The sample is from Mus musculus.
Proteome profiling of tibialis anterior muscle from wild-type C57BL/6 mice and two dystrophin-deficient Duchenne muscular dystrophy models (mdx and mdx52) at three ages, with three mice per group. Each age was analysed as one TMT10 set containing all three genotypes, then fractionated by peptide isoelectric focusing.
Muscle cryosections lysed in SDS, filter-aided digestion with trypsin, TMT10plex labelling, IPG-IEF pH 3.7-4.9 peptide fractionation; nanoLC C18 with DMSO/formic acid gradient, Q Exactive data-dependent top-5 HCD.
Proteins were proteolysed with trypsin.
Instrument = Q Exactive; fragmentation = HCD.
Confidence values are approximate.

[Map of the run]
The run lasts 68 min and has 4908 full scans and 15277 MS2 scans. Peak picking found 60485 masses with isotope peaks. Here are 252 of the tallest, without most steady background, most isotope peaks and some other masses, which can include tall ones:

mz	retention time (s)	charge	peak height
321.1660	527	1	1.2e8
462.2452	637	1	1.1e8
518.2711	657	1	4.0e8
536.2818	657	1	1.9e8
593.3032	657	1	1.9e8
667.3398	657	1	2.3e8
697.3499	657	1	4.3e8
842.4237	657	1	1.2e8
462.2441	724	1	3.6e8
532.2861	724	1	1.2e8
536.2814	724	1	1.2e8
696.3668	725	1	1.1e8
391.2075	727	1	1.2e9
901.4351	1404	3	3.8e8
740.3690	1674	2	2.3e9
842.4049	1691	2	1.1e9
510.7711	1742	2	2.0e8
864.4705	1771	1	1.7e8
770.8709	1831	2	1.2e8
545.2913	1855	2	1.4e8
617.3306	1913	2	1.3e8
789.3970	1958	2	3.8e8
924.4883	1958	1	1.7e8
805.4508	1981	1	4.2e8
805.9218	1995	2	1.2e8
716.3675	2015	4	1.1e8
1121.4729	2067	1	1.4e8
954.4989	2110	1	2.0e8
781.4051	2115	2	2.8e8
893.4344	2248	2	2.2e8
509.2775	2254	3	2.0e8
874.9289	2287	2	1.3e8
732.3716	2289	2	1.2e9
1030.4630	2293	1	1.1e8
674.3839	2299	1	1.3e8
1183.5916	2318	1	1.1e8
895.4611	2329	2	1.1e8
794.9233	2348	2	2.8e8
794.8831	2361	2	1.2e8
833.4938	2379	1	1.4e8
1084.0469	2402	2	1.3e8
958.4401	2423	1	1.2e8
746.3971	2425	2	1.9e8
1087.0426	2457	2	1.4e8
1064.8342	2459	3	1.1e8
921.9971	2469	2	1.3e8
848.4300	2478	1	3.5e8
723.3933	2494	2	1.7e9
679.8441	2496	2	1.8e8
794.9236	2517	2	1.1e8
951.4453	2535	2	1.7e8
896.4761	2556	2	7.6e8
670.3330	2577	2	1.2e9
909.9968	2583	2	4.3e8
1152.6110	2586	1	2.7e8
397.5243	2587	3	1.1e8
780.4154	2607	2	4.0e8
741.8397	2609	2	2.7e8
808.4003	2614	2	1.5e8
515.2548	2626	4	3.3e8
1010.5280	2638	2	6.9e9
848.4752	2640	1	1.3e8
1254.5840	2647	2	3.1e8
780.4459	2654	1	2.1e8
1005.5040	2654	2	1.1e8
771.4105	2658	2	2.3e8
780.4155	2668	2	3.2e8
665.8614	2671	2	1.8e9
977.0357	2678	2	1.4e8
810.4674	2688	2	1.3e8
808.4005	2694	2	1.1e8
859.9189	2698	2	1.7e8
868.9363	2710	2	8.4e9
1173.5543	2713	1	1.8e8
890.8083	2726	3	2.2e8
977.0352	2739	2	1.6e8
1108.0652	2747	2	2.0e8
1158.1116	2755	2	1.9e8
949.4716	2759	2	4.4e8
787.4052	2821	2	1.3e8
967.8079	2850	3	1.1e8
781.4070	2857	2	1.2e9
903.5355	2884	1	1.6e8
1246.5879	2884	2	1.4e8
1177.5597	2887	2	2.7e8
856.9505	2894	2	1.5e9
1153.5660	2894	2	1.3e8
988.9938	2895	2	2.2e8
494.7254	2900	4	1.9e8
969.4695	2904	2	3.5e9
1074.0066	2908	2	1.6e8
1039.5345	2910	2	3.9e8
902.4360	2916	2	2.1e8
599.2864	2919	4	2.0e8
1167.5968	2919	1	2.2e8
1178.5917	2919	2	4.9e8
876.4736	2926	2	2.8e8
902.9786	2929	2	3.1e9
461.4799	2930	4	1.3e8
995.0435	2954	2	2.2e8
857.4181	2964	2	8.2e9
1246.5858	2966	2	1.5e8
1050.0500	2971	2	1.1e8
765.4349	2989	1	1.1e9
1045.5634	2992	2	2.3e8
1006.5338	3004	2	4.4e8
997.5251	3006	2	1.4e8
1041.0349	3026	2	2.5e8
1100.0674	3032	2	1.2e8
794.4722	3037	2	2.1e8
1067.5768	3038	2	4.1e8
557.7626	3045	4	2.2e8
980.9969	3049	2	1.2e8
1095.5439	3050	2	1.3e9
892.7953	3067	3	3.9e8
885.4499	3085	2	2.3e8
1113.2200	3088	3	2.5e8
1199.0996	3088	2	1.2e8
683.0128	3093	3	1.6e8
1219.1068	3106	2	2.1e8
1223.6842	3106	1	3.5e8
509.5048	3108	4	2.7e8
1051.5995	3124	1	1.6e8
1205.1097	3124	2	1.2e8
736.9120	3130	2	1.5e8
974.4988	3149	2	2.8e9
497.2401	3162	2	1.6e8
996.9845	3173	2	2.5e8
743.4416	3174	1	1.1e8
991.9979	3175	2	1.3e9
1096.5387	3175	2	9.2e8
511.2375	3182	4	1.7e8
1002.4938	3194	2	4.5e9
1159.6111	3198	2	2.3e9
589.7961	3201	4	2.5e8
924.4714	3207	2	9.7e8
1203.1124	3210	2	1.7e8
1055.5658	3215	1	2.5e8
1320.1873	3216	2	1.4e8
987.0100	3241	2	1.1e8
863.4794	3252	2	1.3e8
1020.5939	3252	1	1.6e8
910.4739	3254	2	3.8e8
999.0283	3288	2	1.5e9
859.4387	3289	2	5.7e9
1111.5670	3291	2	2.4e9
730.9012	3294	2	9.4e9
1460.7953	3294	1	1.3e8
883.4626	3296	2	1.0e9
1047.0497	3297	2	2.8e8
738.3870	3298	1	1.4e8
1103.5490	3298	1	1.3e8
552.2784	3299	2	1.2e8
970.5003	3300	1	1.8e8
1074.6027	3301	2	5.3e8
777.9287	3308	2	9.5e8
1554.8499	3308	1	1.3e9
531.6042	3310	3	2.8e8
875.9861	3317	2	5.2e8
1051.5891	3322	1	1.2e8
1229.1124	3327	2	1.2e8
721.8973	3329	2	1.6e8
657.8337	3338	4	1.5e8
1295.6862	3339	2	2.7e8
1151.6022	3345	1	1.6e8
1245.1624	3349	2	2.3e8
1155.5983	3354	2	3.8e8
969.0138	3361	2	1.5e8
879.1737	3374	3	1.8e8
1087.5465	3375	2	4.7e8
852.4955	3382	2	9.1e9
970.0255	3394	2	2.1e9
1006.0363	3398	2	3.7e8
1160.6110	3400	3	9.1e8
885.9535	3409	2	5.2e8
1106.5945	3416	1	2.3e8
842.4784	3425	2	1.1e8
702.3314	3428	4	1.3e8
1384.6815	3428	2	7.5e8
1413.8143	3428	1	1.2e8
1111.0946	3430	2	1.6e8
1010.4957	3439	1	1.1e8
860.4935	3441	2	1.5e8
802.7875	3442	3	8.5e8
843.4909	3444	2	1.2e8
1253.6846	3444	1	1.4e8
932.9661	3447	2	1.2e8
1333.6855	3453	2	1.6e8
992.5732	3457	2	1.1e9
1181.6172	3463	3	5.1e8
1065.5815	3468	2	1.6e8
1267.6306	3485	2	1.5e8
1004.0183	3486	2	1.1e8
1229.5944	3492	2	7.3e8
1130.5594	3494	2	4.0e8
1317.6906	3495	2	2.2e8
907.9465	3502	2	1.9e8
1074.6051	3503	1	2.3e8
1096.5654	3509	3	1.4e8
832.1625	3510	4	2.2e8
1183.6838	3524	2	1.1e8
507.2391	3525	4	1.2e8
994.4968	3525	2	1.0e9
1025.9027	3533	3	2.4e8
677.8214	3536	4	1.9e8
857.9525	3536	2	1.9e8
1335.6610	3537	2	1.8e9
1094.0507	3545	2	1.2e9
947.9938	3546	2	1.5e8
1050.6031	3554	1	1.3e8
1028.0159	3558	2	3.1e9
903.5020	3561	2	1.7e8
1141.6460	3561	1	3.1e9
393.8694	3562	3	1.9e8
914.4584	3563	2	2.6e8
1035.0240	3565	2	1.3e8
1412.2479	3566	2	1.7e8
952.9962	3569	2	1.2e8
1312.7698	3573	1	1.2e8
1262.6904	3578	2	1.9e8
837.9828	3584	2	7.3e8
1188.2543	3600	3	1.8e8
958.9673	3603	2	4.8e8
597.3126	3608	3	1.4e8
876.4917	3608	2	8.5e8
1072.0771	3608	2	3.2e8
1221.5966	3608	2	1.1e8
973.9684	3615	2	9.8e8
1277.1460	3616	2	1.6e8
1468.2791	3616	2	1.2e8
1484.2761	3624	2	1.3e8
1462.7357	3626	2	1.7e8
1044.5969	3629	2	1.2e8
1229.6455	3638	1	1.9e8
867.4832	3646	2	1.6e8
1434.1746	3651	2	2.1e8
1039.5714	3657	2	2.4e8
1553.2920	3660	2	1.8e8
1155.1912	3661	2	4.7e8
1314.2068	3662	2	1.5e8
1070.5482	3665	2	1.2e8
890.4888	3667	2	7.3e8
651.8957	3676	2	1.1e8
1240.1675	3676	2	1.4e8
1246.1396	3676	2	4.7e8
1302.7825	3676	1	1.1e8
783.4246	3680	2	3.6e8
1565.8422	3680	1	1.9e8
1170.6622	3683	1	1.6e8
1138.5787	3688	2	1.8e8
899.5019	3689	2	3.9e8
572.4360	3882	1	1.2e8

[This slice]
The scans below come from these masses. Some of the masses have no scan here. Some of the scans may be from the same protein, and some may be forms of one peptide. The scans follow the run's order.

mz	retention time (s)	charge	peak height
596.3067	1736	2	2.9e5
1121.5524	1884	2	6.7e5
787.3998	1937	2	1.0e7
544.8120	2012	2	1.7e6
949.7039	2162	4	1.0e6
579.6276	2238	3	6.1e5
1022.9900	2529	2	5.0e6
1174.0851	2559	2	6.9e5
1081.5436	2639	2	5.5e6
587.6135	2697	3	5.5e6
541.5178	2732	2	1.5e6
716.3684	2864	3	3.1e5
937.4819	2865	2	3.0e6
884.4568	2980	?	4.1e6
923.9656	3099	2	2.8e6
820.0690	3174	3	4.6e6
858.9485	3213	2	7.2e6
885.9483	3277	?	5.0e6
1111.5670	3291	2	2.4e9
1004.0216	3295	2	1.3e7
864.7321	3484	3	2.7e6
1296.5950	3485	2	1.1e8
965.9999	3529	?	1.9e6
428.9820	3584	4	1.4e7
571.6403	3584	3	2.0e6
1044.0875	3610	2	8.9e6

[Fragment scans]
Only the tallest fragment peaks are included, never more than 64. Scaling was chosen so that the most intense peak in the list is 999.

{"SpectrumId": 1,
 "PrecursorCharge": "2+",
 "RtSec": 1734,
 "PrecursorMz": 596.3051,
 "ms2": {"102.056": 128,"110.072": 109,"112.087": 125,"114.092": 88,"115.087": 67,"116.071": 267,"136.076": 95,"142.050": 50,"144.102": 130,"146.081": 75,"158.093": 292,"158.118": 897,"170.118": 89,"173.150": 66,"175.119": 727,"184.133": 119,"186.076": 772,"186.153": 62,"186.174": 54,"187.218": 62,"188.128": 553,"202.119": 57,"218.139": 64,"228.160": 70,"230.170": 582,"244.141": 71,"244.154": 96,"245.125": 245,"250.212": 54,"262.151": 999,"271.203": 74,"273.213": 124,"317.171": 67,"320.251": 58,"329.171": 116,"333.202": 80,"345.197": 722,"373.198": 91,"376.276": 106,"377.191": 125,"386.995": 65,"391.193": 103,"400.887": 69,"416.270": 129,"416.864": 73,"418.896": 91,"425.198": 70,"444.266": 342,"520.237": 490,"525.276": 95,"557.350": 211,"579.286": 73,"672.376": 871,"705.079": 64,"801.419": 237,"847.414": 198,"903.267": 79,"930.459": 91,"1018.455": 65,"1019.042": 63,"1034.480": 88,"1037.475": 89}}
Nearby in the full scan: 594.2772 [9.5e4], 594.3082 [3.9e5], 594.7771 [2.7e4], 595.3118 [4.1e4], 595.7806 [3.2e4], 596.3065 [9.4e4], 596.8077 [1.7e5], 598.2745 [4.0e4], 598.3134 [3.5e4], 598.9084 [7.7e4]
Likeliest peptide: [+229.1629]-DVLDEESR (prob. 0.99)
Protein: Sorting nexin-16 (Snx16, Q8C080)
Labelled peaks:
102.056 → imm. E
112.087 → imm. R-NH3
158.093 → y1-NH3
175.119 → y1
230.170 → tag ion
244.141 → y2-H2O
245.125 → y2-NH3
262.151 → y2
345.197 → b1
391.193 → y3
416.270 → a2
444.266 → b2
520.237 → y4
557.350 → b3
672.376 → b4
801.419 → b5
847.414 → y7
930.459 → b6

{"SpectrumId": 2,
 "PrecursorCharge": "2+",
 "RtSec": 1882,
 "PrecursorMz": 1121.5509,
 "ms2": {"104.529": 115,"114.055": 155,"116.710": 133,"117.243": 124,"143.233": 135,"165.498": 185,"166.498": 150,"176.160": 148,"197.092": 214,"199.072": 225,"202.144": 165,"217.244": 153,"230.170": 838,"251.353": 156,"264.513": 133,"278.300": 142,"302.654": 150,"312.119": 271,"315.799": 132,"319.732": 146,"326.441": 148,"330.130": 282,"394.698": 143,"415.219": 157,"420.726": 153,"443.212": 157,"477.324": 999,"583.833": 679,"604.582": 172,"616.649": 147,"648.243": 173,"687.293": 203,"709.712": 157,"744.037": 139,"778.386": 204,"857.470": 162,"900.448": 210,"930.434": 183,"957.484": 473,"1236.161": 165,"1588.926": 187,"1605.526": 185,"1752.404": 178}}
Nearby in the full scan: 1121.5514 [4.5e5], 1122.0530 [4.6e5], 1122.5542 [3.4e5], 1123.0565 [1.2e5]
Likeliest peptide: [+42.0106]-ATDISESSGADC[+57.0215]K[+229.1629]GDTK[+229.1629] (prob. 0.75)
Protein: Density-regulated protein (Denr, Q9CQJ6), if the peptide is right
Labelled peaks:
114.055 → b1
197.092 → b2-H2O
230.170 → tag ion
312.119 → b3-H2O
330.130 → b3
415.219 → a4
443.212 → b4
477.324 → y2
900.448 → y13^2+

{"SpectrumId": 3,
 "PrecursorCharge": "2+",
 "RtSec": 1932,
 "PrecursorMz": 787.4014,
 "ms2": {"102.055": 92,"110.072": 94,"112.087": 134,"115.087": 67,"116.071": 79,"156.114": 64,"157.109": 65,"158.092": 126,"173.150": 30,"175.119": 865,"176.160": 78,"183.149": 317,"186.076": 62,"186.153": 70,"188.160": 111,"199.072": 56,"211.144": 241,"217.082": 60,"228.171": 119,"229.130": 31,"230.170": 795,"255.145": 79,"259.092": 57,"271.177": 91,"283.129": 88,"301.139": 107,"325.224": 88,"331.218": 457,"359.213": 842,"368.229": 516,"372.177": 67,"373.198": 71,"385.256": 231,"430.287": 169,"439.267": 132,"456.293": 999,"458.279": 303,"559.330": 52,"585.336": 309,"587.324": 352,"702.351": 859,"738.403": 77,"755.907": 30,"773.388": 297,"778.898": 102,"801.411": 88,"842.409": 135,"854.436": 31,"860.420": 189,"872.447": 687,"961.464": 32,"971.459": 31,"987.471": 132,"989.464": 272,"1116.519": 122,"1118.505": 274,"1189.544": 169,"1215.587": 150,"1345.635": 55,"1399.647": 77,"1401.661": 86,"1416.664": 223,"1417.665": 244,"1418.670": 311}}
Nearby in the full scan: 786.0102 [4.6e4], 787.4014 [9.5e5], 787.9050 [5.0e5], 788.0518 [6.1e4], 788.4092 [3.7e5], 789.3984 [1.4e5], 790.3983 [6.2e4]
Likeliest peptide: [+229.1629]-EVEDASEEAPLR (prob. 0.99)
Protein: Sarcalumenin (Srl, Q7TQ48)
Labelled peaks:
102.055 → imm. E
112.087 → imm. R-NH3
157.109 → y1-H2O
158.092 → y1-NH3
175.119 → y1
183.149 → int(PL-CO)
199.072 → int(SE-H2O)
211.144 → int(PL)
217.082 → int(SE)
230.170 → tag ion
259.092 → int(EE)
271.177 → y2-NH3
331.218 → a1
359.213 → b1
368.229 → y3-NH3
385.256 → y3
430.287 → a2
439.267 → y4-NH3
456.293 → y4
458.279 → b2
559.330 → a3
585.336 → y5
587.324 → b3
702.351 → b4
773.388 → b5
801.411 → y7
842.409 → b6-H2O
854.436 → y8-H2O
860.420 → b6
872.447 → y8
961.464 → a7
971.459 → b7-H2O
987.471 → y9
989.464 → b7
1116.519 → y10
1118.505 → b8
1189.544 → b9
1215.587 → y11

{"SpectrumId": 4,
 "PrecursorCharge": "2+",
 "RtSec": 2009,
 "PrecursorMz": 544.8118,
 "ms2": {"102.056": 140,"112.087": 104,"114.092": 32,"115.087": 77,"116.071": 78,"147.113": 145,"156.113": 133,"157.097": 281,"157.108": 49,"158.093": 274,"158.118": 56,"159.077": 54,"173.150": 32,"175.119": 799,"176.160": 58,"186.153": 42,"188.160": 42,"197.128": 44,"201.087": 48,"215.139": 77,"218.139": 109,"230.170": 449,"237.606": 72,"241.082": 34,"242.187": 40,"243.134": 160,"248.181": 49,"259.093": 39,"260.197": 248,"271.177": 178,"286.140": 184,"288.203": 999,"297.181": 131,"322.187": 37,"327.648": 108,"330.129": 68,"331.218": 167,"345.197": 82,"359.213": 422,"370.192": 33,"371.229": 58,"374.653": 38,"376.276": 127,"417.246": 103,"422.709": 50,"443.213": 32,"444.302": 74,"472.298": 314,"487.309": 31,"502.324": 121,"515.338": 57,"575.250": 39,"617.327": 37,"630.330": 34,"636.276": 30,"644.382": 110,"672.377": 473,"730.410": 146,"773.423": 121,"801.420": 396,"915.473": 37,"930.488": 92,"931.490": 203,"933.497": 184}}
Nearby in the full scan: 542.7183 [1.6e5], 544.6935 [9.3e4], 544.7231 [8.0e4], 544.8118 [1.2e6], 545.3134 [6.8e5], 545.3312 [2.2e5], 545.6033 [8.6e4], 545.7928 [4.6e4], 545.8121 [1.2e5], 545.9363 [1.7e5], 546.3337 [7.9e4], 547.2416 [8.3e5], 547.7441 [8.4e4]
Likeliest peptide: [+229.1629]-ELAEELR (prob. 0.95)
Protein: Kelch-like protein 41 (Klhl41, A2AUC9)
Labelled peaks:
102.056 → imm. E
112.087 → imm. R-NH3
157.108 → y1-H2O
158.093 → y1-NH3
175.119 → y1
201.087 → int(AE)
215.139 → int(EL-CO)
230.170 → tag ion
241.082 → int(EE-H2O)
243.134 → int(EL)
259.093 → int(EE)
271.177 → y2-NH3
288.203 → y2
330.129 → int(AEE)
331.218 → a1
359.213 → b1
417.246 → y3
443.213 → int(LAEE)
444.302 → a2
472.298 → b2
515.338 → a3
617.327 → y5
644.382 → a4
672.377 → b4
730.410 → y6
773.423 → a5
801.420 → b5

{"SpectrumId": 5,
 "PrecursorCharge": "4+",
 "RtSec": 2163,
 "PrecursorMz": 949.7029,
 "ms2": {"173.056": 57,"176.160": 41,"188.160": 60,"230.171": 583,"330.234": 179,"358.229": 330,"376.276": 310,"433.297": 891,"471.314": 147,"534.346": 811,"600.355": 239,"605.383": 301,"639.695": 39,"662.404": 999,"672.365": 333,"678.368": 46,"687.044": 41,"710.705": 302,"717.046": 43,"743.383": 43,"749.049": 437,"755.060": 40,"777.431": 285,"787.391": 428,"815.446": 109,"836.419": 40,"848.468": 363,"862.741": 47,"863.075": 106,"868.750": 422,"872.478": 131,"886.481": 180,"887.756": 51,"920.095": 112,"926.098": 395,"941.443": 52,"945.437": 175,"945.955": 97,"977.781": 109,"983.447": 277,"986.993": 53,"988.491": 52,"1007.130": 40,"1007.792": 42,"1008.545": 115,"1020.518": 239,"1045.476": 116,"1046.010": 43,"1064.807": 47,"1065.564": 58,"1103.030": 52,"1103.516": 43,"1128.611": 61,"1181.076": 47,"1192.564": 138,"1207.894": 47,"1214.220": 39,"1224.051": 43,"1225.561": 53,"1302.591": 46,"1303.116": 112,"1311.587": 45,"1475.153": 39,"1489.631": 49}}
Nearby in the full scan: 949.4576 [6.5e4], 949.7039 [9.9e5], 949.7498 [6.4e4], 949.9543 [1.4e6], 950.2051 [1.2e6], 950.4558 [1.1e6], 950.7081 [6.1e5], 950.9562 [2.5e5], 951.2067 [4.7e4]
Likeliest peptide: [+229.1629]-QLESQALEEK[+229.1629]ERDDDDEDGDGDADGATGK[+229.1629] (prob. 0.99)
Protein: Methionine aminopeptidase 2 (Metap2, O08663)
Labelled peaks:
173.056 → int(DG)
230.171 → tag ion
330.234 → a1
358.229 → b1
376.276 → y1
433.297 → y2
471.314 → b2
534.346 → y3
600.355 → b3
605.383 → y4
662.404 → y5
672.365 → b13^3+
710.705 → b14^3+
749.049 → b15^3+
777.431 → y6
787.391 → b16^3+
815.446 → b5
848.468 → y7
868.750 → b18^3+
872.478 → b11^2+
886.481 → b6
887.756 → b19^3+
926.098 → b20^3+
945.437 → parent-NH3^4+
983.447 → b22^3+
1007.130 → b23^3+
1020.518 → y9
1045.476 → b24^3+
1065.564 → b14^2+
1128.611 → b8
1192.564 → y11

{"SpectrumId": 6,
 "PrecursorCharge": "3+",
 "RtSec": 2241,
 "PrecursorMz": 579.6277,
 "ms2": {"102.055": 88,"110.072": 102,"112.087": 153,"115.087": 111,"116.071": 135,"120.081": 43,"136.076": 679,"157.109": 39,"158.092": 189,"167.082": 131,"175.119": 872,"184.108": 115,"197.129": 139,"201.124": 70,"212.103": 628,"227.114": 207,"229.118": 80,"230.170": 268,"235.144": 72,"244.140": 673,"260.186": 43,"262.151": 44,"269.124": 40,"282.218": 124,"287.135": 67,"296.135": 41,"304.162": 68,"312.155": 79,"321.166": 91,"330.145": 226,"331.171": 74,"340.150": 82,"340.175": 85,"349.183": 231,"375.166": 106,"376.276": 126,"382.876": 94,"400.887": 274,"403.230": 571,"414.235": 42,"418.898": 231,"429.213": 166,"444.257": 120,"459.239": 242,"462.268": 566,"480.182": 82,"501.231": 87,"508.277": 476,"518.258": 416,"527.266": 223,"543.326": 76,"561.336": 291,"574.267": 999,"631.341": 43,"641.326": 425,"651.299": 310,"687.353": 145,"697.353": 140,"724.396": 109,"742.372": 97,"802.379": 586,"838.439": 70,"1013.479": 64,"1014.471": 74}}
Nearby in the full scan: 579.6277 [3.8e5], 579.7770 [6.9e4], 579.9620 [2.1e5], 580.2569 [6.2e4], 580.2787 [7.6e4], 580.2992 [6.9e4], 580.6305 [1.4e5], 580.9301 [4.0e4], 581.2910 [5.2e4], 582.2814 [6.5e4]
Likeliest peptide: [+229.1629]-GGDDLDPNYVLSSR (prob. 0.99)
Protein: Creatine kinase M-type (Ckm, P07310) (or a close relative)
Labelled peaks:
112.087 → imm. R-NH3
136.076 → imm. Y
157.109 → y1-H2O
158.092 → y1-NH3
175.119 → y1
184.108 → int(PN-CO)
201.124 → int(LS)
212.103 → int(PN)
229.118 → int(DL)
230.170 → tag ion
244.140 → y2-H2O
262.151 → y2
331.171 → y3-H2O
349.183 → y3
375.166 → int(PNY)
444.257 → y4-H2O
459.239 → b3
462.268 → y4
543.326 → y5-H2O
561.336 → y5
574.267 → b4
687.353 → b5
724.396 → y6
802.379 → b6
838.439 → y7
1013.479 → b8

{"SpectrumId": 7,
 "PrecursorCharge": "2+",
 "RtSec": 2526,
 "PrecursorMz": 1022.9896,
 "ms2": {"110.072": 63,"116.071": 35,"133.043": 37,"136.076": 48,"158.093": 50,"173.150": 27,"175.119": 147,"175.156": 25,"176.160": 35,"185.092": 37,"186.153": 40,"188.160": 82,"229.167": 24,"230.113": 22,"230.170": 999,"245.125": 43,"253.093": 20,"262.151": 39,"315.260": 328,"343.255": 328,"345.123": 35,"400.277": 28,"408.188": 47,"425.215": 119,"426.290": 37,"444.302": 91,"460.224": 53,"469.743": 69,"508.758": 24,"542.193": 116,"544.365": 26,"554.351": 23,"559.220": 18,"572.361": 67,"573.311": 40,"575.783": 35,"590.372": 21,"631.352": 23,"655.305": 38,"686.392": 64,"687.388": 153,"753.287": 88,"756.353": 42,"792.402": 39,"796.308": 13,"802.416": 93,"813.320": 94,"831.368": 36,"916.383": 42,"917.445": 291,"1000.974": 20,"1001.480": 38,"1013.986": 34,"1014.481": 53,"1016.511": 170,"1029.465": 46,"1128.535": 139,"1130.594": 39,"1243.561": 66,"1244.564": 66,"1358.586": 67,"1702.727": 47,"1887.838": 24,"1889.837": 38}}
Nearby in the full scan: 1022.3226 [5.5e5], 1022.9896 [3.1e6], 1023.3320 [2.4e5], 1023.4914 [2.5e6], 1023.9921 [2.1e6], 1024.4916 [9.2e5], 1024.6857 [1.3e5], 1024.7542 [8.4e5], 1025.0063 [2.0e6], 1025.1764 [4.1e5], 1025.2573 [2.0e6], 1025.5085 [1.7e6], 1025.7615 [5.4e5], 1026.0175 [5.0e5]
Likeliest peptide: [+229.1629]-ITQDDDVIC[+57.0215]TTEYSR (prob. 0.99)
Protein: Laminin subunit alpha-5 (Lama5, Q61001)
Labelled peaks:
133.043 → imm. C(cam)
136.076 → imm. Y
158.093 → y1-NH3
175.119 → y1
230.113 → int(TQ)
230.170 → tag ion
245.125 → y2-NH3
262.151 → y2
315.260 → a1
343.255 → b1
408.188 → y3-NH3
425.215 → y3
426.290 → b2-H2O
444.302 → b2
544.365 → a3
554.351 → b3-H2O
572.361 → b3
655.305 → y5
687.388 → b4
756.353 → y6
802.416 → b5
916.383 → y7
917.445 → b6
1013.986 → parent-H2O^2+
1014.481 → parent-NH3^2+
1016.511 → b7
1029.465 → y8
1128.535 → y9
1243.561 → y10
1244.564 → y10 13C
1358.586 → y11
1702.727 → y14

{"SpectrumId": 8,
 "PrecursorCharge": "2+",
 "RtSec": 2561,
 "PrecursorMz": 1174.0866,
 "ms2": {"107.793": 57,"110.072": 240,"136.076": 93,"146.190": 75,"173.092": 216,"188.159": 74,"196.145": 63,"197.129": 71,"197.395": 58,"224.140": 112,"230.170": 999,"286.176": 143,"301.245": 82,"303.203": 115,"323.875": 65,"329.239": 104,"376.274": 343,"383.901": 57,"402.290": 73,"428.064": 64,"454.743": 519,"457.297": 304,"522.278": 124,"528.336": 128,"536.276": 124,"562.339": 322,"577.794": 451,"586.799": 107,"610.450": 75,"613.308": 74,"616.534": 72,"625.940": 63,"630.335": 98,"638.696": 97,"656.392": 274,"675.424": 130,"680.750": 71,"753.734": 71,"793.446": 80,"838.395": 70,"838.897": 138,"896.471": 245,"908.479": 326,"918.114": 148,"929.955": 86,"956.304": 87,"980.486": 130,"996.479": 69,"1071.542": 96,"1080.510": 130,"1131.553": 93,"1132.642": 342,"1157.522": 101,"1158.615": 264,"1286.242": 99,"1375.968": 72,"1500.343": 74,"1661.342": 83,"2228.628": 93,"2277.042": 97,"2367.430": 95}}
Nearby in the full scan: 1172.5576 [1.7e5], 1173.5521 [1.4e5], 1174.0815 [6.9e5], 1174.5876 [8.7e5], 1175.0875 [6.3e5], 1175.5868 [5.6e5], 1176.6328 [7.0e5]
Likeliest peptide: unidentified

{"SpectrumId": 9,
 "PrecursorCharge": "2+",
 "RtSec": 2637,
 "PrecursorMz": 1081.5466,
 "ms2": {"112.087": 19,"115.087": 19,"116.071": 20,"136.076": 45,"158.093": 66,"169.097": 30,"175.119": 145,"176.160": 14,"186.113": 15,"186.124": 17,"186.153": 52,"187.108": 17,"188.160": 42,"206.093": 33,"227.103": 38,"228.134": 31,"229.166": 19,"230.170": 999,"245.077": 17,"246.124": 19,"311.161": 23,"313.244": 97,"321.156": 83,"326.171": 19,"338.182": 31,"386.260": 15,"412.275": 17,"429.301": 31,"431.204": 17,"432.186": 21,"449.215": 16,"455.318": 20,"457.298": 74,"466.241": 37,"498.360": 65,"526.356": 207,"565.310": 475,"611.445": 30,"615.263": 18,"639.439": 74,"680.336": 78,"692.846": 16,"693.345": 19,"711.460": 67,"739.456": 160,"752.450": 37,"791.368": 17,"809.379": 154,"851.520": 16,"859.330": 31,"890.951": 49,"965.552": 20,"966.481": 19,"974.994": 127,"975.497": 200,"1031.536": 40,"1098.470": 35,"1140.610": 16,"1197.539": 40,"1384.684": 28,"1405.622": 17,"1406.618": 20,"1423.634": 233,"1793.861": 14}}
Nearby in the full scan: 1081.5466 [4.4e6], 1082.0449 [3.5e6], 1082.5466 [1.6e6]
Likeliest peptide: [+229.1629]-LPAK[+100.0160]PEVSSDEDVQYR (prob. 0.90)
Protein: Trifunctional enzyme subunit alpha, mitochondrial (Hadha, Q8BMS1)
Labelled peaks:
112.087 → imm. R-NH3
136.076 → imm. Y
158.093 → y1-NH3
175.119 → y1
230.170 → tag ion
321.156 → y2-NH3
326.171 → int(PEV)
338.182 → y2
449.215 → y3-NH3
466.241 → y3
565.310 → y4
615.263 → int(PEVSSD)
680.336 → y5
711.460 → a4
739.456 → b4
791.368 → y6-H2O
809.379 → y6
965.552 → b6
1098.470 → y9
1197.539 → y10
1405.622 → y12-H2O
1406.618 → y12-NH3
1423.634 → y12

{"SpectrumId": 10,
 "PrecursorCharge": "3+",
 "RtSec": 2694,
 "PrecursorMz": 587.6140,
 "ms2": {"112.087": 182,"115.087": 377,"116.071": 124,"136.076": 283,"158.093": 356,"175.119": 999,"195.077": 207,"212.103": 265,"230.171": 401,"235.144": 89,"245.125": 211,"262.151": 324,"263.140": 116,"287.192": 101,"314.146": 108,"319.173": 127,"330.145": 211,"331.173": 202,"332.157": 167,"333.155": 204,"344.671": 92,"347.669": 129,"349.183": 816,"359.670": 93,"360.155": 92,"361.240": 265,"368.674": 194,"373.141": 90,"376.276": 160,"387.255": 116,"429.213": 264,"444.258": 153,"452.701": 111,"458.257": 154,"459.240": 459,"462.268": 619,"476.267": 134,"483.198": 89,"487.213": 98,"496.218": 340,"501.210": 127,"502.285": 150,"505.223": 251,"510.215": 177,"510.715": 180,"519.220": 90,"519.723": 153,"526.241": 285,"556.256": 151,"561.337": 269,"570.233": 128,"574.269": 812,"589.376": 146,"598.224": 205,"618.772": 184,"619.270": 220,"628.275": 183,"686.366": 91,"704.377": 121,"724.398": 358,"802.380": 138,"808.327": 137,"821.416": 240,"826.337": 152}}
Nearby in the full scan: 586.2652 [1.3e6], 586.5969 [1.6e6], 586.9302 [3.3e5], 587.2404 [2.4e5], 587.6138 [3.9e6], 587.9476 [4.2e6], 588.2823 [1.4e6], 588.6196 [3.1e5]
Compared with scan 6, this peptide measures about 23.96 Da heavier. Recurring here: scan 6's b3, y1, y2, y3, y4, y5 and y6. Shifted by that mass: scan 6's b4 to 598.224, b6 to 826.337.
Likeliest peptide: [+229.1629]-GGDDLDPNYVLSSR, carrying an aluminium ion in place of three protons (+23.958 Da) at an undetermined site (prob. 0.90)
Protein: Creatine kinase M-type (Ckm, P07310) (or a close relative)
Labelled peaks:
112.087 → imm. R-NH3
136.076 → imm. Y
158.093 → y1-NH3
175.119 → y1
212.103 → int(PN)
230.171 → tag ion
235.144 → int(YV-CO)
245.125 → y2-NH3
262.151 → y2
263.140 → int(YV)
287.192 → b1
331.173 → y3-H2O
332.157 → y3-NH3
349.183 → y3
444.258 → y4-H2O
459.240 → b3
462.268 → y4
561.337 → y5
570.233 → a4
598.224 → b4
724.398 → y6
808.327 → b6-H2O
821.416 → y7-NH3
826.337 → b6

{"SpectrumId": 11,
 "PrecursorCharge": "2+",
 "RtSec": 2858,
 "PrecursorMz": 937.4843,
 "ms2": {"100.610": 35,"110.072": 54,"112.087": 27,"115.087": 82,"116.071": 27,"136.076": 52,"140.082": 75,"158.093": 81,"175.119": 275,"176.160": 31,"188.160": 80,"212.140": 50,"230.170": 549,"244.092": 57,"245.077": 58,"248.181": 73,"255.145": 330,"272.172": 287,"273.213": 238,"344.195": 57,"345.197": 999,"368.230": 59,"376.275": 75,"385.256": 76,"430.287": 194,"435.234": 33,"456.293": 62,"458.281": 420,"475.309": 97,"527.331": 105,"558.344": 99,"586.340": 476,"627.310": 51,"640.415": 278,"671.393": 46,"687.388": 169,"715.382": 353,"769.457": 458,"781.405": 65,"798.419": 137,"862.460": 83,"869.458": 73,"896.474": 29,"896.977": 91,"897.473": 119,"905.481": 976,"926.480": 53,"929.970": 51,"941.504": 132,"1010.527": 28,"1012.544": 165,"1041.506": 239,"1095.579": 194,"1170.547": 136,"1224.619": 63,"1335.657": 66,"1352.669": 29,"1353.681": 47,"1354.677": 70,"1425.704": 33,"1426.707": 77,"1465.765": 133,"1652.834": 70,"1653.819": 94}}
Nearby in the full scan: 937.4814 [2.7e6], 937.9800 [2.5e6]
Likeliest peptide: [+229.1629]-DLQEM[+15.9949]AGDEIAALPR (prob. 0.99)
Protein: Small ribosomal subunit protein uS14m (Mrps14, Q9CR88)
Labelled peaks:
112.087 → imm. R-NH3
158.093 → y1-NH3
175.119 → y1
230.170 → tag ion
244.092 → int(AGD)
245.077 → int(DE)
255.145 → y2-NH3
272.172 → y2
345.197 → b1
368.230 → y3-NH3
385.256 → y3
430.287 → a2
456.293 → y4
458.281 → b2
527.331 → y5
558.344 → a3
586.340 → b3
640.415 → y6
687.388 → a4
715.382 → b4
769.457 → y7
798.419 → b5-CH4SO
869.458 → b6-CH4SO
905.481 → parent-CH4SO^2+
926.480 → b7-CH4SO
941.504 → y9
1012.544 → y10
1041.506 → b8-CH4SO
1095.579 → y11-CH4SO
1170.547 → b9-CH4SO
1224.619 → y12-CH4SO
1354.677 → b11-CH4SO
1425.704 → b12-CH4SO
1465.765 → y14-CH4SO

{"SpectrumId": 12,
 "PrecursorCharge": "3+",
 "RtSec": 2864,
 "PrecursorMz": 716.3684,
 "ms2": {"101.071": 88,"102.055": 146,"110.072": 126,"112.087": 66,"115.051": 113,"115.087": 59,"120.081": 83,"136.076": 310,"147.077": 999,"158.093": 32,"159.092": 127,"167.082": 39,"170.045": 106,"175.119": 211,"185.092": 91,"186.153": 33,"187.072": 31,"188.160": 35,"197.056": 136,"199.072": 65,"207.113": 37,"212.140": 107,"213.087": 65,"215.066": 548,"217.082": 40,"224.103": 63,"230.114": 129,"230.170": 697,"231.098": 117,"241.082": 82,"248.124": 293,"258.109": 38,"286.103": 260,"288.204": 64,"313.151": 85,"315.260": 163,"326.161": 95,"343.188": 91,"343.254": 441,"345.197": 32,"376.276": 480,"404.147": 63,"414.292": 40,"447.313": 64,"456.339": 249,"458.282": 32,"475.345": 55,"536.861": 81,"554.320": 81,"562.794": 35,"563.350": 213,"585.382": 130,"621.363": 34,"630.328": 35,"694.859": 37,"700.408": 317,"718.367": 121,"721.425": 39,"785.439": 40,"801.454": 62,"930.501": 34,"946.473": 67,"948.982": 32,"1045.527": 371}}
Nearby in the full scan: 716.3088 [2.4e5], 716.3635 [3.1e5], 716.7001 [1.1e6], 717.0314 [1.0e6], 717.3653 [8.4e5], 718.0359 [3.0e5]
Likeliest peptide: [+229.1629]-LIEDTEDWRPRTGTTQ (prob. 0.98)
Protein: PDZ and LIM domain protein 5 (Pdlim5, Q8CI51)
Labelled peaks:
101.071 → imm. Q
102.055 → imm. E
112.087 → imm. R-NH3
147.077 → y1
159.092 → imm. W
230.114 → y2-H2O
230.170 → tag ion
231.098 → y2-NH3
248.124 → y2
315.260 → a1
343.254 → b1
456.339 → b2
585.382 → b3
700.408 → b4
801.454 → b5
930.501 → b6
1045.527 → b7

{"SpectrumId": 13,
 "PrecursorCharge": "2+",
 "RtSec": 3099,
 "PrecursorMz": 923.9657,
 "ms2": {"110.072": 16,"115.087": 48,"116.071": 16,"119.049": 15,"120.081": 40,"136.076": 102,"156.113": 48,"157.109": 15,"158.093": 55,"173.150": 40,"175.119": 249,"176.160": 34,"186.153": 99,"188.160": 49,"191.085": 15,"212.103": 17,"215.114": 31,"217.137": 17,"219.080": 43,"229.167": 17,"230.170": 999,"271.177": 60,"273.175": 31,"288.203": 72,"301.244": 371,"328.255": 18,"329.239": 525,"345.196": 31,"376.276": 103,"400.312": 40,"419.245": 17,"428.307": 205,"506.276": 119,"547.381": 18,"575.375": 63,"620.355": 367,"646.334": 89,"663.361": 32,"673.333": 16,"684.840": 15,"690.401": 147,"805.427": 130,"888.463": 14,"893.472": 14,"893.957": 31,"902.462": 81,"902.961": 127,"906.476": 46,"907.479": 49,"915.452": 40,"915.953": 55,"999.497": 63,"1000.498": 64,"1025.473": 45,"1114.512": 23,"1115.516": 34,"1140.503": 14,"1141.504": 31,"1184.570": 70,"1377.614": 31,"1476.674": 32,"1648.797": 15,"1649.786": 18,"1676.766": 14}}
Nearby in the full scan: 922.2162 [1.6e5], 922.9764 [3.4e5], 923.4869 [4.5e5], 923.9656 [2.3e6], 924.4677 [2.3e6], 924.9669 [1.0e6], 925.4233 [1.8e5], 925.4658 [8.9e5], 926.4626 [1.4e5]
Likeliest peptide: [+229.1629]-VVFDDTYDRSMLR at M+1 (prob. 0.90)
Protein: Carbonic anhydrase 3 (Ca3, P16015)
Labelled peaks:
120.081 → imm. F
136.076 → imm. Y
157.109 → y1-H2O
158.093 → y1-NH3
175.119 → y1
191.085 → int(SM-CO)
219.080 → int(SM)
230.170 → tag ion
271.177 → y2-NH3
288.203 → y2
301.244 → a1
329.239 → b1
400.312 → a2
419.245 → y3
428.307 → b2
506.276 → y4
547.381 → a3
575.375 → b3
690.401 → b4
805.427 → b5
888.463 → b6-H2O
906.476 → b6
907.479 → b6 13C
1184.570 → b8

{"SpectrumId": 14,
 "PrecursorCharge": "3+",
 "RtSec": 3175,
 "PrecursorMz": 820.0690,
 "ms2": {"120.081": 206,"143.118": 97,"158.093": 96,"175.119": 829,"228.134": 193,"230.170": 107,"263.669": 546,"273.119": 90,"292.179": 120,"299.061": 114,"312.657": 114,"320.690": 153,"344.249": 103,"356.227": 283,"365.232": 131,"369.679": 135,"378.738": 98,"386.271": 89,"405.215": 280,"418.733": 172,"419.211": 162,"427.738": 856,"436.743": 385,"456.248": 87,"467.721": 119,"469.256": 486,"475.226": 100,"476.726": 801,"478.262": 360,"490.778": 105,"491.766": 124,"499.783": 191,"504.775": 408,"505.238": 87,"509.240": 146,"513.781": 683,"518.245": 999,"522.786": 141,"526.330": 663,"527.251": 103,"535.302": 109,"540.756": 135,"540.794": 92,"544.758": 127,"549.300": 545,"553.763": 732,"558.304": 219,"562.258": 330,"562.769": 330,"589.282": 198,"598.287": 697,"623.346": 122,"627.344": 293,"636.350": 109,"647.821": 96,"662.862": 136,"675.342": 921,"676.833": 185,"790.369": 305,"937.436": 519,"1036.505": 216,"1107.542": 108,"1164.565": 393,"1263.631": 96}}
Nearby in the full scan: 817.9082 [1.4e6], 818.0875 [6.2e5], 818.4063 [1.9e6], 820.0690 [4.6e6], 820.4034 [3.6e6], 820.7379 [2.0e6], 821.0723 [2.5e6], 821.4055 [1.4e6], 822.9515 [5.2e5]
Likeliest peptide: [+229.1629]-RGT[+79.9663]GGVDTAAVGAVFDISNADR (prob. 0.98)
Protein: Creatine kinase M-type (Ckm, P07310)
Labelled peaks:
120.081 → imm. F
158.093 → y1-NH3
175.119 → y1
228.134 → int(AVG)
230.170 → tag ion
263.669 → b3-H3PO4^2+
273.119 → y2-NH3
292.179 → b4-H3PO4^2+
312.657 → b3^2+
320.690 → b5-H3PO4^2+
369.679 → b5^2+
386.271 → b1
419.211 → b6^2+
427.738 → b7-H3PO4^2+
467.721 → b7-H2O^2+
475.226 → y4
476.726 → b7^2+
478.262 → b8-H3PO4^2+
513.781 → b9-H3PO4^2+
518.245 → b8-H2O^2+
526.330 → b3-H3PO4
527.251 → b8^2+
549.300 → b10-H3PO4^2+
553.763 → b9-H2O^2+
562.258 → y5
562.769 → b9^2+
589.282 → b10-H2O^2+
598.287 → b10^2+
627.344 → b12-H3PO4^2+
647.821 → b11^2+
662.862 → b13-H3PO4^2+
675.342 → y6
790.369 → y7
937.436 → y8
1036.505 → y9
1107.542 → y10
1164.565 → y11
1263.631 → y12

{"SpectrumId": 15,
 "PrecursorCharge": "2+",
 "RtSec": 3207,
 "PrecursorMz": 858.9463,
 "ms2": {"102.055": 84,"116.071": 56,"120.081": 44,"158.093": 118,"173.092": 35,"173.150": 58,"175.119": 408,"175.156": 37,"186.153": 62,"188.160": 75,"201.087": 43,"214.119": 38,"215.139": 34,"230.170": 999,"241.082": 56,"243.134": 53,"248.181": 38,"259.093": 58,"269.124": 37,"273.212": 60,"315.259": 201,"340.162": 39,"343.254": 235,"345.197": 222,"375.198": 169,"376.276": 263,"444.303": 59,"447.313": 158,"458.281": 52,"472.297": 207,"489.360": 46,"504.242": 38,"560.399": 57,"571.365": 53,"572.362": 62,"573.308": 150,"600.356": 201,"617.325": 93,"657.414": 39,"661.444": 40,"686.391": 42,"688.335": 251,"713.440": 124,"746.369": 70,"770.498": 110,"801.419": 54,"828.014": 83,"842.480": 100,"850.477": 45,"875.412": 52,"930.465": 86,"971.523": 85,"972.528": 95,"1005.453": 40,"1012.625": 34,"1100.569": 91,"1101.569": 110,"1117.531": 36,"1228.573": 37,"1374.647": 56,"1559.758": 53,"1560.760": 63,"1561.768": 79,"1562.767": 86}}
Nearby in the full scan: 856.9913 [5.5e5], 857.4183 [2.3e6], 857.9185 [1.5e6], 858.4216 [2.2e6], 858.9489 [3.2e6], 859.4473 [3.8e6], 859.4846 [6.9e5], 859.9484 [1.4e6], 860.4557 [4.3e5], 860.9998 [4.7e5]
Likeliest peptide: [+229.1629]-LEQLQGPQE[+14.0157]M[+15.9949]ER (prob. 0.20); else [+229.1629]-LEQLQGPQEM[+15.9949]E[+14.0157]R (prob. 0.20)
The site of the modification is ambiguous.
Protein: Max-interacting protein 1 (Mxi1, P50540), if the peptide is right
Labelled peaks, assuming the first:
102.055 → imm. E
158.093 → y1-NH3
175.119 → y1
230.170 → tag ion
315.259 → a1
343.254 → b1
444.303 → a2
472.297 → b2
572.362 → a3
600.356 → b3
713.440 → b4
1117.531 → y9
1228.573 → y10-NH3

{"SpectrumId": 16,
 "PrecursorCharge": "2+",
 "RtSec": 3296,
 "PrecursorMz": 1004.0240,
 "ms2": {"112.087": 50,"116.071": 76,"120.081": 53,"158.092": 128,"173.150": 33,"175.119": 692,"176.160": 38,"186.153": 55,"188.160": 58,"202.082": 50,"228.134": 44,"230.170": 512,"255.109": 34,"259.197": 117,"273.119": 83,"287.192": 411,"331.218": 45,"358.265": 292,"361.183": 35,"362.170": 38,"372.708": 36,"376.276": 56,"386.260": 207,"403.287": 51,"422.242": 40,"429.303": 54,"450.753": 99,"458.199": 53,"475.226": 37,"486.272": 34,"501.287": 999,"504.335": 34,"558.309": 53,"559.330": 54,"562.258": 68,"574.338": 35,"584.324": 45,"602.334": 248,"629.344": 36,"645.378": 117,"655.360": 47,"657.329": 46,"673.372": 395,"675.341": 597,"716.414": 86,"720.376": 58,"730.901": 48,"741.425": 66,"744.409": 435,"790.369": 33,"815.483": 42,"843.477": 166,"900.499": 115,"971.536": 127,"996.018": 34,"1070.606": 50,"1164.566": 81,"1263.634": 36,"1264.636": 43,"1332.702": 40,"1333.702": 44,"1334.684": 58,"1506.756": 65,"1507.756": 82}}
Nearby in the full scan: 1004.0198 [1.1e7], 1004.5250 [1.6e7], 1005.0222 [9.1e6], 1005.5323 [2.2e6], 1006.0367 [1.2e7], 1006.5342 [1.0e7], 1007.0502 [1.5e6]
Compared with scan 14, this peptide measures about 451.15 Da lighter. Shared peaks include that scan's y1, y4, y5, y6, y7, y11 and y12.
Likeliest peptide: [+229.1629]-GVDTAAVGAVFDISNADR (prob. 0.99)
Protein: Creatine kinase M-type (Ckm, P07310)
Labelled peaks:
112.087 → imm. R-NH3
120.081 → imm. F
158.092 → y1-NH3
175.119 → y1
202.082 → int(SN)
228.134 → int(AVG)
230.170 → tag ion
259.197 → a1
273.119 → y2-NH3
287.192 → b1
358.265 → a2
361.183 → y3
362.170 → int(VFD)
386.260 → b2
458.199 → y4-NH3
475.226 → y4
501.287 → b3
562.258 → y5
574.338 → a4
584.324 → b4-H2O
602.334 → b4
645.378 → a5
655.360 → b5-H2O
657.329 → y6-H2O
673.372 → b5
675.341 → y6
716.414 → a6
744.409 → b6
790.369 → y7
815.483 → a7
843.477 → b7
900.499 → b8
971.536 → b9
1070.606 → b10
1164.566 → y11
1263.634 → y12
1264.636 → y12 13C
1332.702 → b12
1333.702 → b12 13C
1506.756 → y15
1507.756 → y15 13C

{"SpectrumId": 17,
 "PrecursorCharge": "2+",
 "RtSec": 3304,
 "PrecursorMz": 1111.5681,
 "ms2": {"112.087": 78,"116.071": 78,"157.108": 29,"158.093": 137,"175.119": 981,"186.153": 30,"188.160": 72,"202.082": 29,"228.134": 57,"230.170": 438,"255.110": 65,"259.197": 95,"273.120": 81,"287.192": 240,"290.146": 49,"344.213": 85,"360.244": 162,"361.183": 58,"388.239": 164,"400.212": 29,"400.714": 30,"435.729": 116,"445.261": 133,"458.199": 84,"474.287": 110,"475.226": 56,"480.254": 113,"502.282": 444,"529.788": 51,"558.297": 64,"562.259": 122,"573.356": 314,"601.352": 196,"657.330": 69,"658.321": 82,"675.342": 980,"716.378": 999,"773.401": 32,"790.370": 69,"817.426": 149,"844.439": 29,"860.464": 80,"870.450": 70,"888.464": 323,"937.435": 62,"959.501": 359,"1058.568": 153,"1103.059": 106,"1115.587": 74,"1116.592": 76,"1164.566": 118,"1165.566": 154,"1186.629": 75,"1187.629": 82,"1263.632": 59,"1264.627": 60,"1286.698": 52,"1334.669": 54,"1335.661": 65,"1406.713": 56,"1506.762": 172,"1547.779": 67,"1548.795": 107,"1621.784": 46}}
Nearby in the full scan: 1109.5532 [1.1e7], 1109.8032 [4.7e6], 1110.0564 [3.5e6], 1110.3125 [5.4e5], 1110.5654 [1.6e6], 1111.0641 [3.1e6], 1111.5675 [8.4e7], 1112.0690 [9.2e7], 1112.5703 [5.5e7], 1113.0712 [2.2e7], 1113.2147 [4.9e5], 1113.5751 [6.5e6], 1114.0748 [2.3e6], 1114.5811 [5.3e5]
Compared with scan 16, this peptide measures about 215.09 Da heavier. Shared peaks include that scan's y3, y4, y5, y6, y7, y11, y12 and y15. Shifted by that mass: that scan's b2 to 601.352 (b5 here), b3 to 716.378 (b6 here), b4 to 817.426 (b7 here), b5 to 888.464 (b8 here), b6 to 959.501 (b9 here).
Likeliest peptide: [+229.1629]-GTGGVDTAAVGAVFDISNADR (prob. 0.99)
Protein: Creatine kinase M-type (Ckm, P07310)
Labelled peaks:
112.087 → imm. R-NH3
157.108 → y1-H2O
158.093 → y1-NH3
175.119 → y1
202.082 → int(SN)
228.134 → int(AVG)
230.170 → tag ion
259.197 → a1
273.120 → y2-NH3
287.192 → b1
290.146 → y2
360.244 → a2
361.183 → y3
388.239 → b2
445.261 → b3
458.199 → y4-NH3
474.287 → a4
475.226 → y4
502.282 → b4
562.259 → y5
573.356 → a5
601.352 → b5
657.330 → y6-H2O
658.321 → y6-NH3
675.342 → y6
716.378 → b6
790.370 → y7
817.426 → b7
860.464 → a8
870.450 → b8-H2O
888.464 → b8
937.435 → y8
959.501 → b9
1058.568 → b10
1103.059 → parent-NH3^2+
1115.587 → b11
1116.592 → b11 13C
1164.566 → y11
1165.566 → y11 13C
1186.629 → b12
1187.629 → b12 13C
1263.632 → y12
1264.627 → y12 13C
1334.669 → y13
1506.762 → y15
1547.779 → b15
1548.795 → b15 13C
1621.784 → y16

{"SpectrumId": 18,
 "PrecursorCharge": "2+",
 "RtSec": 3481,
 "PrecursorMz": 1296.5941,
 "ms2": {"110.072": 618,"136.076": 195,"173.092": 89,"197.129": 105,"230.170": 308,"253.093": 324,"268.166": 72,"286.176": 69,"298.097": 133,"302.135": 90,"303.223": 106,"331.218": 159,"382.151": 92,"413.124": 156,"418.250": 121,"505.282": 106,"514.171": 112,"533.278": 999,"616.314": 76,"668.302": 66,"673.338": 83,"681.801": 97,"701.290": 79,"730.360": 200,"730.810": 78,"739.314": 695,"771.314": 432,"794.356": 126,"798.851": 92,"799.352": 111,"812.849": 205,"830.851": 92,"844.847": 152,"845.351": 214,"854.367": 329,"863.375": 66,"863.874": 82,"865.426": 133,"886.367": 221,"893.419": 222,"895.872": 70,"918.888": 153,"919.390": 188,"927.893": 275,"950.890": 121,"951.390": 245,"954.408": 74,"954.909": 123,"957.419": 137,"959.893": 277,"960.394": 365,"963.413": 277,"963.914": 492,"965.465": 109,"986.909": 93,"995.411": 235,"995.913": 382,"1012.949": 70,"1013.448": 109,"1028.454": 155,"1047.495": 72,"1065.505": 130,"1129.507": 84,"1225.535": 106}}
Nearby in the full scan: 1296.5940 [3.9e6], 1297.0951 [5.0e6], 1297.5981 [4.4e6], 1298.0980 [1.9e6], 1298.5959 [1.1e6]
Likeliest peptide: [+229.1629]-TSDM[+15.9949]GGYATC[+57.0215]HDFTEAVITALS (prob. 0.99)
Protein: Isocitrate dehydrogenase [NAD] subunit, mitochondrial (Idh3b, A0A668KL51)
Labelled peaks:
110.072 → imm. H
136.076 → imm. Y
230.170 → tag ion
268.166 → int(ITA-H2O)
286.176 → int(ITA)
302.135 → int(TEA)
303.223 → a1
331.218 → b1
413.124 → int(C[+57.0215]HD)
418.250 → b2
505.282 → a3
514.171 → int(TC[+57.0215]HD)
533.278 → b3
616.314 → b4-CH4SO
673.338 → b5-CH4SO
730.360 → b6-CH4SO
771.314 → b12^2+
794.356 → b6
844.847 → b13^2+
845.351 → b13^2+ 13C
886.367 → b14-H2O^2+
893.419 → b7-CH4SO
950.890 → b15-H2O^2+
951.390 → b15-H2O^2+ 13C
957.419 → b7
959.893 → b15^2+
960.394 → b15^2+ 13C
995.411 → b16^2+
995.913 → b16^2+ 13C
1028.454 → b8
1065.505 → b9-CH4SO
1129.507 → b9
1225.535 → b10-CH4SO

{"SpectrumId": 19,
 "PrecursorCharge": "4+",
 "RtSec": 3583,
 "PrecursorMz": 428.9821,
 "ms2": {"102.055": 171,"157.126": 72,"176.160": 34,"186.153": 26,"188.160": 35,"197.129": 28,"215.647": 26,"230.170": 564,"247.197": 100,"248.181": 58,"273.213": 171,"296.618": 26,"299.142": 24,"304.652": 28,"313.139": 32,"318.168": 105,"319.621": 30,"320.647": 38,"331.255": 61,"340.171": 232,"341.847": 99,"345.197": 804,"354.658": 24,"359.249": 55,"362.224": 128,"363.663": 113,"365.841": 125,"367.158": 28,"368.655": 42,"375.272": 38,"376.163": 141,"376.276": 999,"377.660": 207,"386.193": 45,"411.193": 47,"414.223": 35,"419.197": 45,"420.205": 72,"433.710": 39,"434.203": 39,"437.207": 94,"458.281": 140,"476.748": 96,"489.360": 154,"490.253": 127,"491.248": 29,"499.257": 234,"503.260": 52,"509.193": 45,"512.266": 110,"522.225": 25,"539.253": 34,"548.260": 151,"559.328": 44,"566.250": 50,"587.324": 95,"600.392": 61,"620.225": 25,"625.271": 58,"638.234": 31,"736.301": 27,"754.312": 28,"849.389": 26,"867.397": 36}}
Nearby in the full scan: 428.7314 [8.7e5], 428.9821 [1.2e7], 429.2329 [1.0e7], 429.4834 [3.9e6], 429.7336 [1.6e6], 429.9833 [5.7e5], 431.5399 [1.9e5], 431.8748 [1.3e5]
Likeliest peptide: [+229.1629]-DIEEIIDELK[+229.1629] plus a calcium ion in place of two protons (+37.947 Da), site not determined (prob. 0.90)
Protein: NADH dehydrogenase [ubiquinone] flavoprotein 2, mitochondrial (Ndufv2, Q9D6J6)
Labelled peaks:
102.055 → imm. E
230.170 → tag ion
345.197 → b1
359.249 → y1-NH3
376.276 → y1
458.281 → b2
489.360 → y2
600.392 → y3-H2O
625.271 → b3
736.301 → b4-H2O
754.312 → b4
849.389 → b5-H2O
867.397 → b5

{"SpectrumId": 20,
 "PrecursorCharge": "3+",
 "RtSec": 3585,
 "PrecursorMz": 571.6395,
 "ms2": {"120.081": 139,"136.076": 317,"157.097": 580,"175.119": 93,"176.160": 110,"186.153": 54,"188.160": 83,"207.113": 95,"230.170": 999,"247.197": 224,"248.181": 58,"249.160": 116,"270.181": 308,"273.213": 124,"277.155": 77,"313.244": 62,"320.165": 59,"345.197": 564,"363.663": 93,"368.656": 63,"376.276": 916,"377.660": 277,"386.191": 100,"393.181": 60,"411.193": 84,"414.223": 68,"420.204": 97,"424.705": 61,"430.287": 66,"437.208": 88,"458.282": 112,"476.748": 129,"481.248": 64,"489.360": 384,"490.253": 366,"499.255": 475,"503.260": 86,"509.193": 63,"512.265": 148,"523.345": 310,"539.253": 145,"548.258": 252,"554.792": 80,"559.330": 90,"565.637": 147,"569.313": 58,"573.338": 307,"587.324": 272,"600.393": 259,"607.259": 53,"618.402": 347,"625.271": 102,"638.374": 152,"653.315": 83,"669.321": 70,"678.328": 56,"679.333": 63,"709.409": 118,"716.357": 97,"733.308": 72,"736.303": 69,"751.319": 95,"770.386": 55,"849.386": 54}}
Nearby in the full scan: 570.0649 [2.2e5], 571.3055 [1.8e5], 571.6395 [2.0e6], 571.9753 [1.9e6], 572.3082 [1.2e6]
Likeliest peptide: unassigned

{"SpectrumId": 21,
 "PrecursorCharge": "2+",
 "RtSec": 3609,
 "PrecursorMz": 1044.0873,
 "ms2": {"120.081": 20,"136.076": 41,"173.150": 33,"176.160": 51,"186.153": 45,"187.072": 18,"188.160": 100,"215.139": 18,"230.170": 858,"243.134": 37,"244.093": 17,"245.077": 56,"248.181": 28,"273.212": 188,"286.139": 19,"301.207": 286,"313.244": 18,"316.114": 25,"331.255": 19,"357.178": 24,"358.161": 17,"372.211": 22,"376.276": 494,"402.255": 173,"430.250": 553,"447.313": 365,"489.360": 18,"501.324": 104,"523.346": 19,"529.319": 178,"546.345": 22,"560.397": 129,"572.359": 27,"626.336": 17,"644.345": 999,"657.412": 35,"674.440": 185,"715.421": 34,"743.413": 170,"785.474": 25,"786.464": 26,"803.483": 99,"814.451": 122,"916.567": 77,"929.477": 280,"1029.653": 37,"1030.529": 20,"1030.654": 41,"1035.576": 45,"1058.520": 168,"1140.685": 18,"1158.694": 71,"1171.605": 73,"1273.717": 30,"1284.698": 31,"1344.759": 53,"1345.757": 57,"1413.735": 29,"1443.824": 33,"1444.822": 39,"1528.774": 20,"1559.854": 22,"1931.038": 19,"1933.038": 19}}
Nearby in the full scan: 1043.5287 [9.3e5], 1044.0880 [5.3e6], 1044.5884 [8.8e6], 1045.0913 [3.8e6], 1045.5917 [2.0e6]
Likeliest peptide: [+229.1629]-AEVDVADELLENLAK[+229.1629] (prob. 0.99)
Protein: Golgi to ER traffic protein 4 homolog (Get4, Q9D1H7)
Labelled peaks:
187.072 → int(AD)
215.139 → int(EL-CO)
230.170 → tag ion
243.134 → int(EL)
244.093 → int(EN)
245.077 → int(DE)
273.212 → a1
286.139 → int(DVA)
301.207 → b1
316.114 → int(ADE)
357.178 → int(LEN)
358.161 → int(DEL)
376.276 → y1
402.255 → a2
430.250 → b2
447.313 → y2
501.324 → a3
529.319 → b3
560.397 → y3
626.336 → b4-H2O
644.345 → b4
657.412 → y4-NH3
674.440 → y4
715.421 → a5
743.413 → b5
785.474 → y5-H2O
786.464 → y5-NH3
803.483 → y5
814.451 → b6
916.567 → y6
929.477 → b7
1029.653 → y7
1030.529 → a8
1030.654 → y7 13C
1035.576 → parent-NH3^2+
1058.520 → b8
1140.685 → y8-H2O
1158.694 → y8
1171.605 → b9
1273.717 → y9
1284.698 → b10
1344.759 → y10
1345.757 → y10 13C
1413.735 → b11
1443.824 → y11
1444.822 → y11 13C

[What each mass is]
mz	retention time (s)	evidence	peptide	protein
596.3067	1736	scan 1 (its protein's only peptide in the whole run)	[+229.1629]-DVLDEESR	Snx16 (rests on one peptide)
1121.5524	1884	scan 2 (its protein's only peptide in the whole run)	[+42.0106]-ATDISESSGADC[+57.0215]K[+229.1629]GDTK[+229.1629] (uncertain)	Denr, if the peptide is right (rests on one peptide)
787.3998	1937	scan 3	[+229.1629]-EVEDASEEAPLR	Srl
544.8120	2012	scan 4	[+229.1629]-ELAEELR	Klhl41
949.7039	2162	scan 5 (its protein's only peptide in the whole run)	[+229.1629]-QLESQALEEK[+229.1629]ERDDDDEDGDGDADGATGK[+229.1629]	Metap2 (rests on one peptide)
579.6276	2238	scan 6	[+229.1629]-GGDDLDPNYVLSSR	Ckm (or a close relative)
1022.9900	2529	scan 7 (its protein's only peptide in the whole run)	[+229.1629]-ITQDDDVIC[+57.0215]TTEYSR	Lama5 (rests on one peptide)
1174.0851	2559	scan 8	unknown	-
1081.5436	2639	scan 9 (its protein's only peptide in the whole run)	[+229.1629]-LPAK[+100.0160]PEVSSDEDVQYR	Hadha (rests on one peptide)
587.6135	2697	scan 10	[+229.1629]-GGDDLDPNYVLSSR with an aluminium ion in place of three protons (+23.958 Da) (unlocalised)	Ckm (or a close relative)
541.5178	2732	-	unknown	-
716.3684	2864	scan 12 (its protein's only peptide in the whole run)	[+229.1629]-LIEDTEDWRPRTGTTQ	Pdlim5 (rests on one peptide)
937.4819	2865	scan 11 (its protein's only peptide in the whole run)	[+229.1629]-DLQEM[+15.9949]AGDEIAALPR	Mrps14 (rests on one peptide)
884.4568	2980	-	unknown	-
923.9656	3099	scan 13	[+229.1629]-VVFDDTYDRSMLR at M+1	Ca3
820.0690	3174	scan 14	[+229.1629]-RGT[+79.9663]GGVDTAAVGAVFDISNADR	Ckm
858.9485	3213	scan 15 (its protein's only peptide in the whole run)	[+229.1629]-LEQLQGPQE[+14.0157]M[+15.9949]ER (only a guess)	Mxi1, if the peptide is right (rests on one peptide)
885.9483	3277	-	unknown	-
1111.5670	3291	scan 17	[+229.1629]-GTGGVDTAAVGAVFDISNADR	Ckm
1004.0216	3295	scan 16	[+229.1629]-GVDTAAVGAVFDISNADR	Ckm
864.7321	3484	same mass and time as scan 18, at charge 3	[+229.1629]-TSDM[+15.9949]GGYATC[+57.0215]HDFTEAVITALS	Idh3b
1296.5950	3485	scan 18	[+229.1629]-TSDM[+15.9949]GGYATC[+57.0215]HDFTEAVITALS	Idh3b
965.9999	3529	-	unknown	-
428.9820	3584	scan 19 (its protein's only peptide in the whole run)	[+229.1629]-DIEEIIDELK[+229.1629] and a calcium ion in place of two protons (+37.947 Da), position not fixed by the fragments	Ndufv2 (rests on one peptide)
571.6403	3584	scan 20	unknown	-
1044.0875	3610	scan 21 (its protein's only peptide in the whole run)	[+229.1629]-AEVDVADELLENLAK[+229.1629]	Get4 (rests on one peptide)

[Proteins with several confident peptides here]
- Scans 6, 10, 14, 16 and 17: 4 peptides of Creatine kinase M-type (Ckm, P07310). These scans cover residues 117-130 and 320-341 of its 381 residues. 1 of the peptides could also come from a close relative.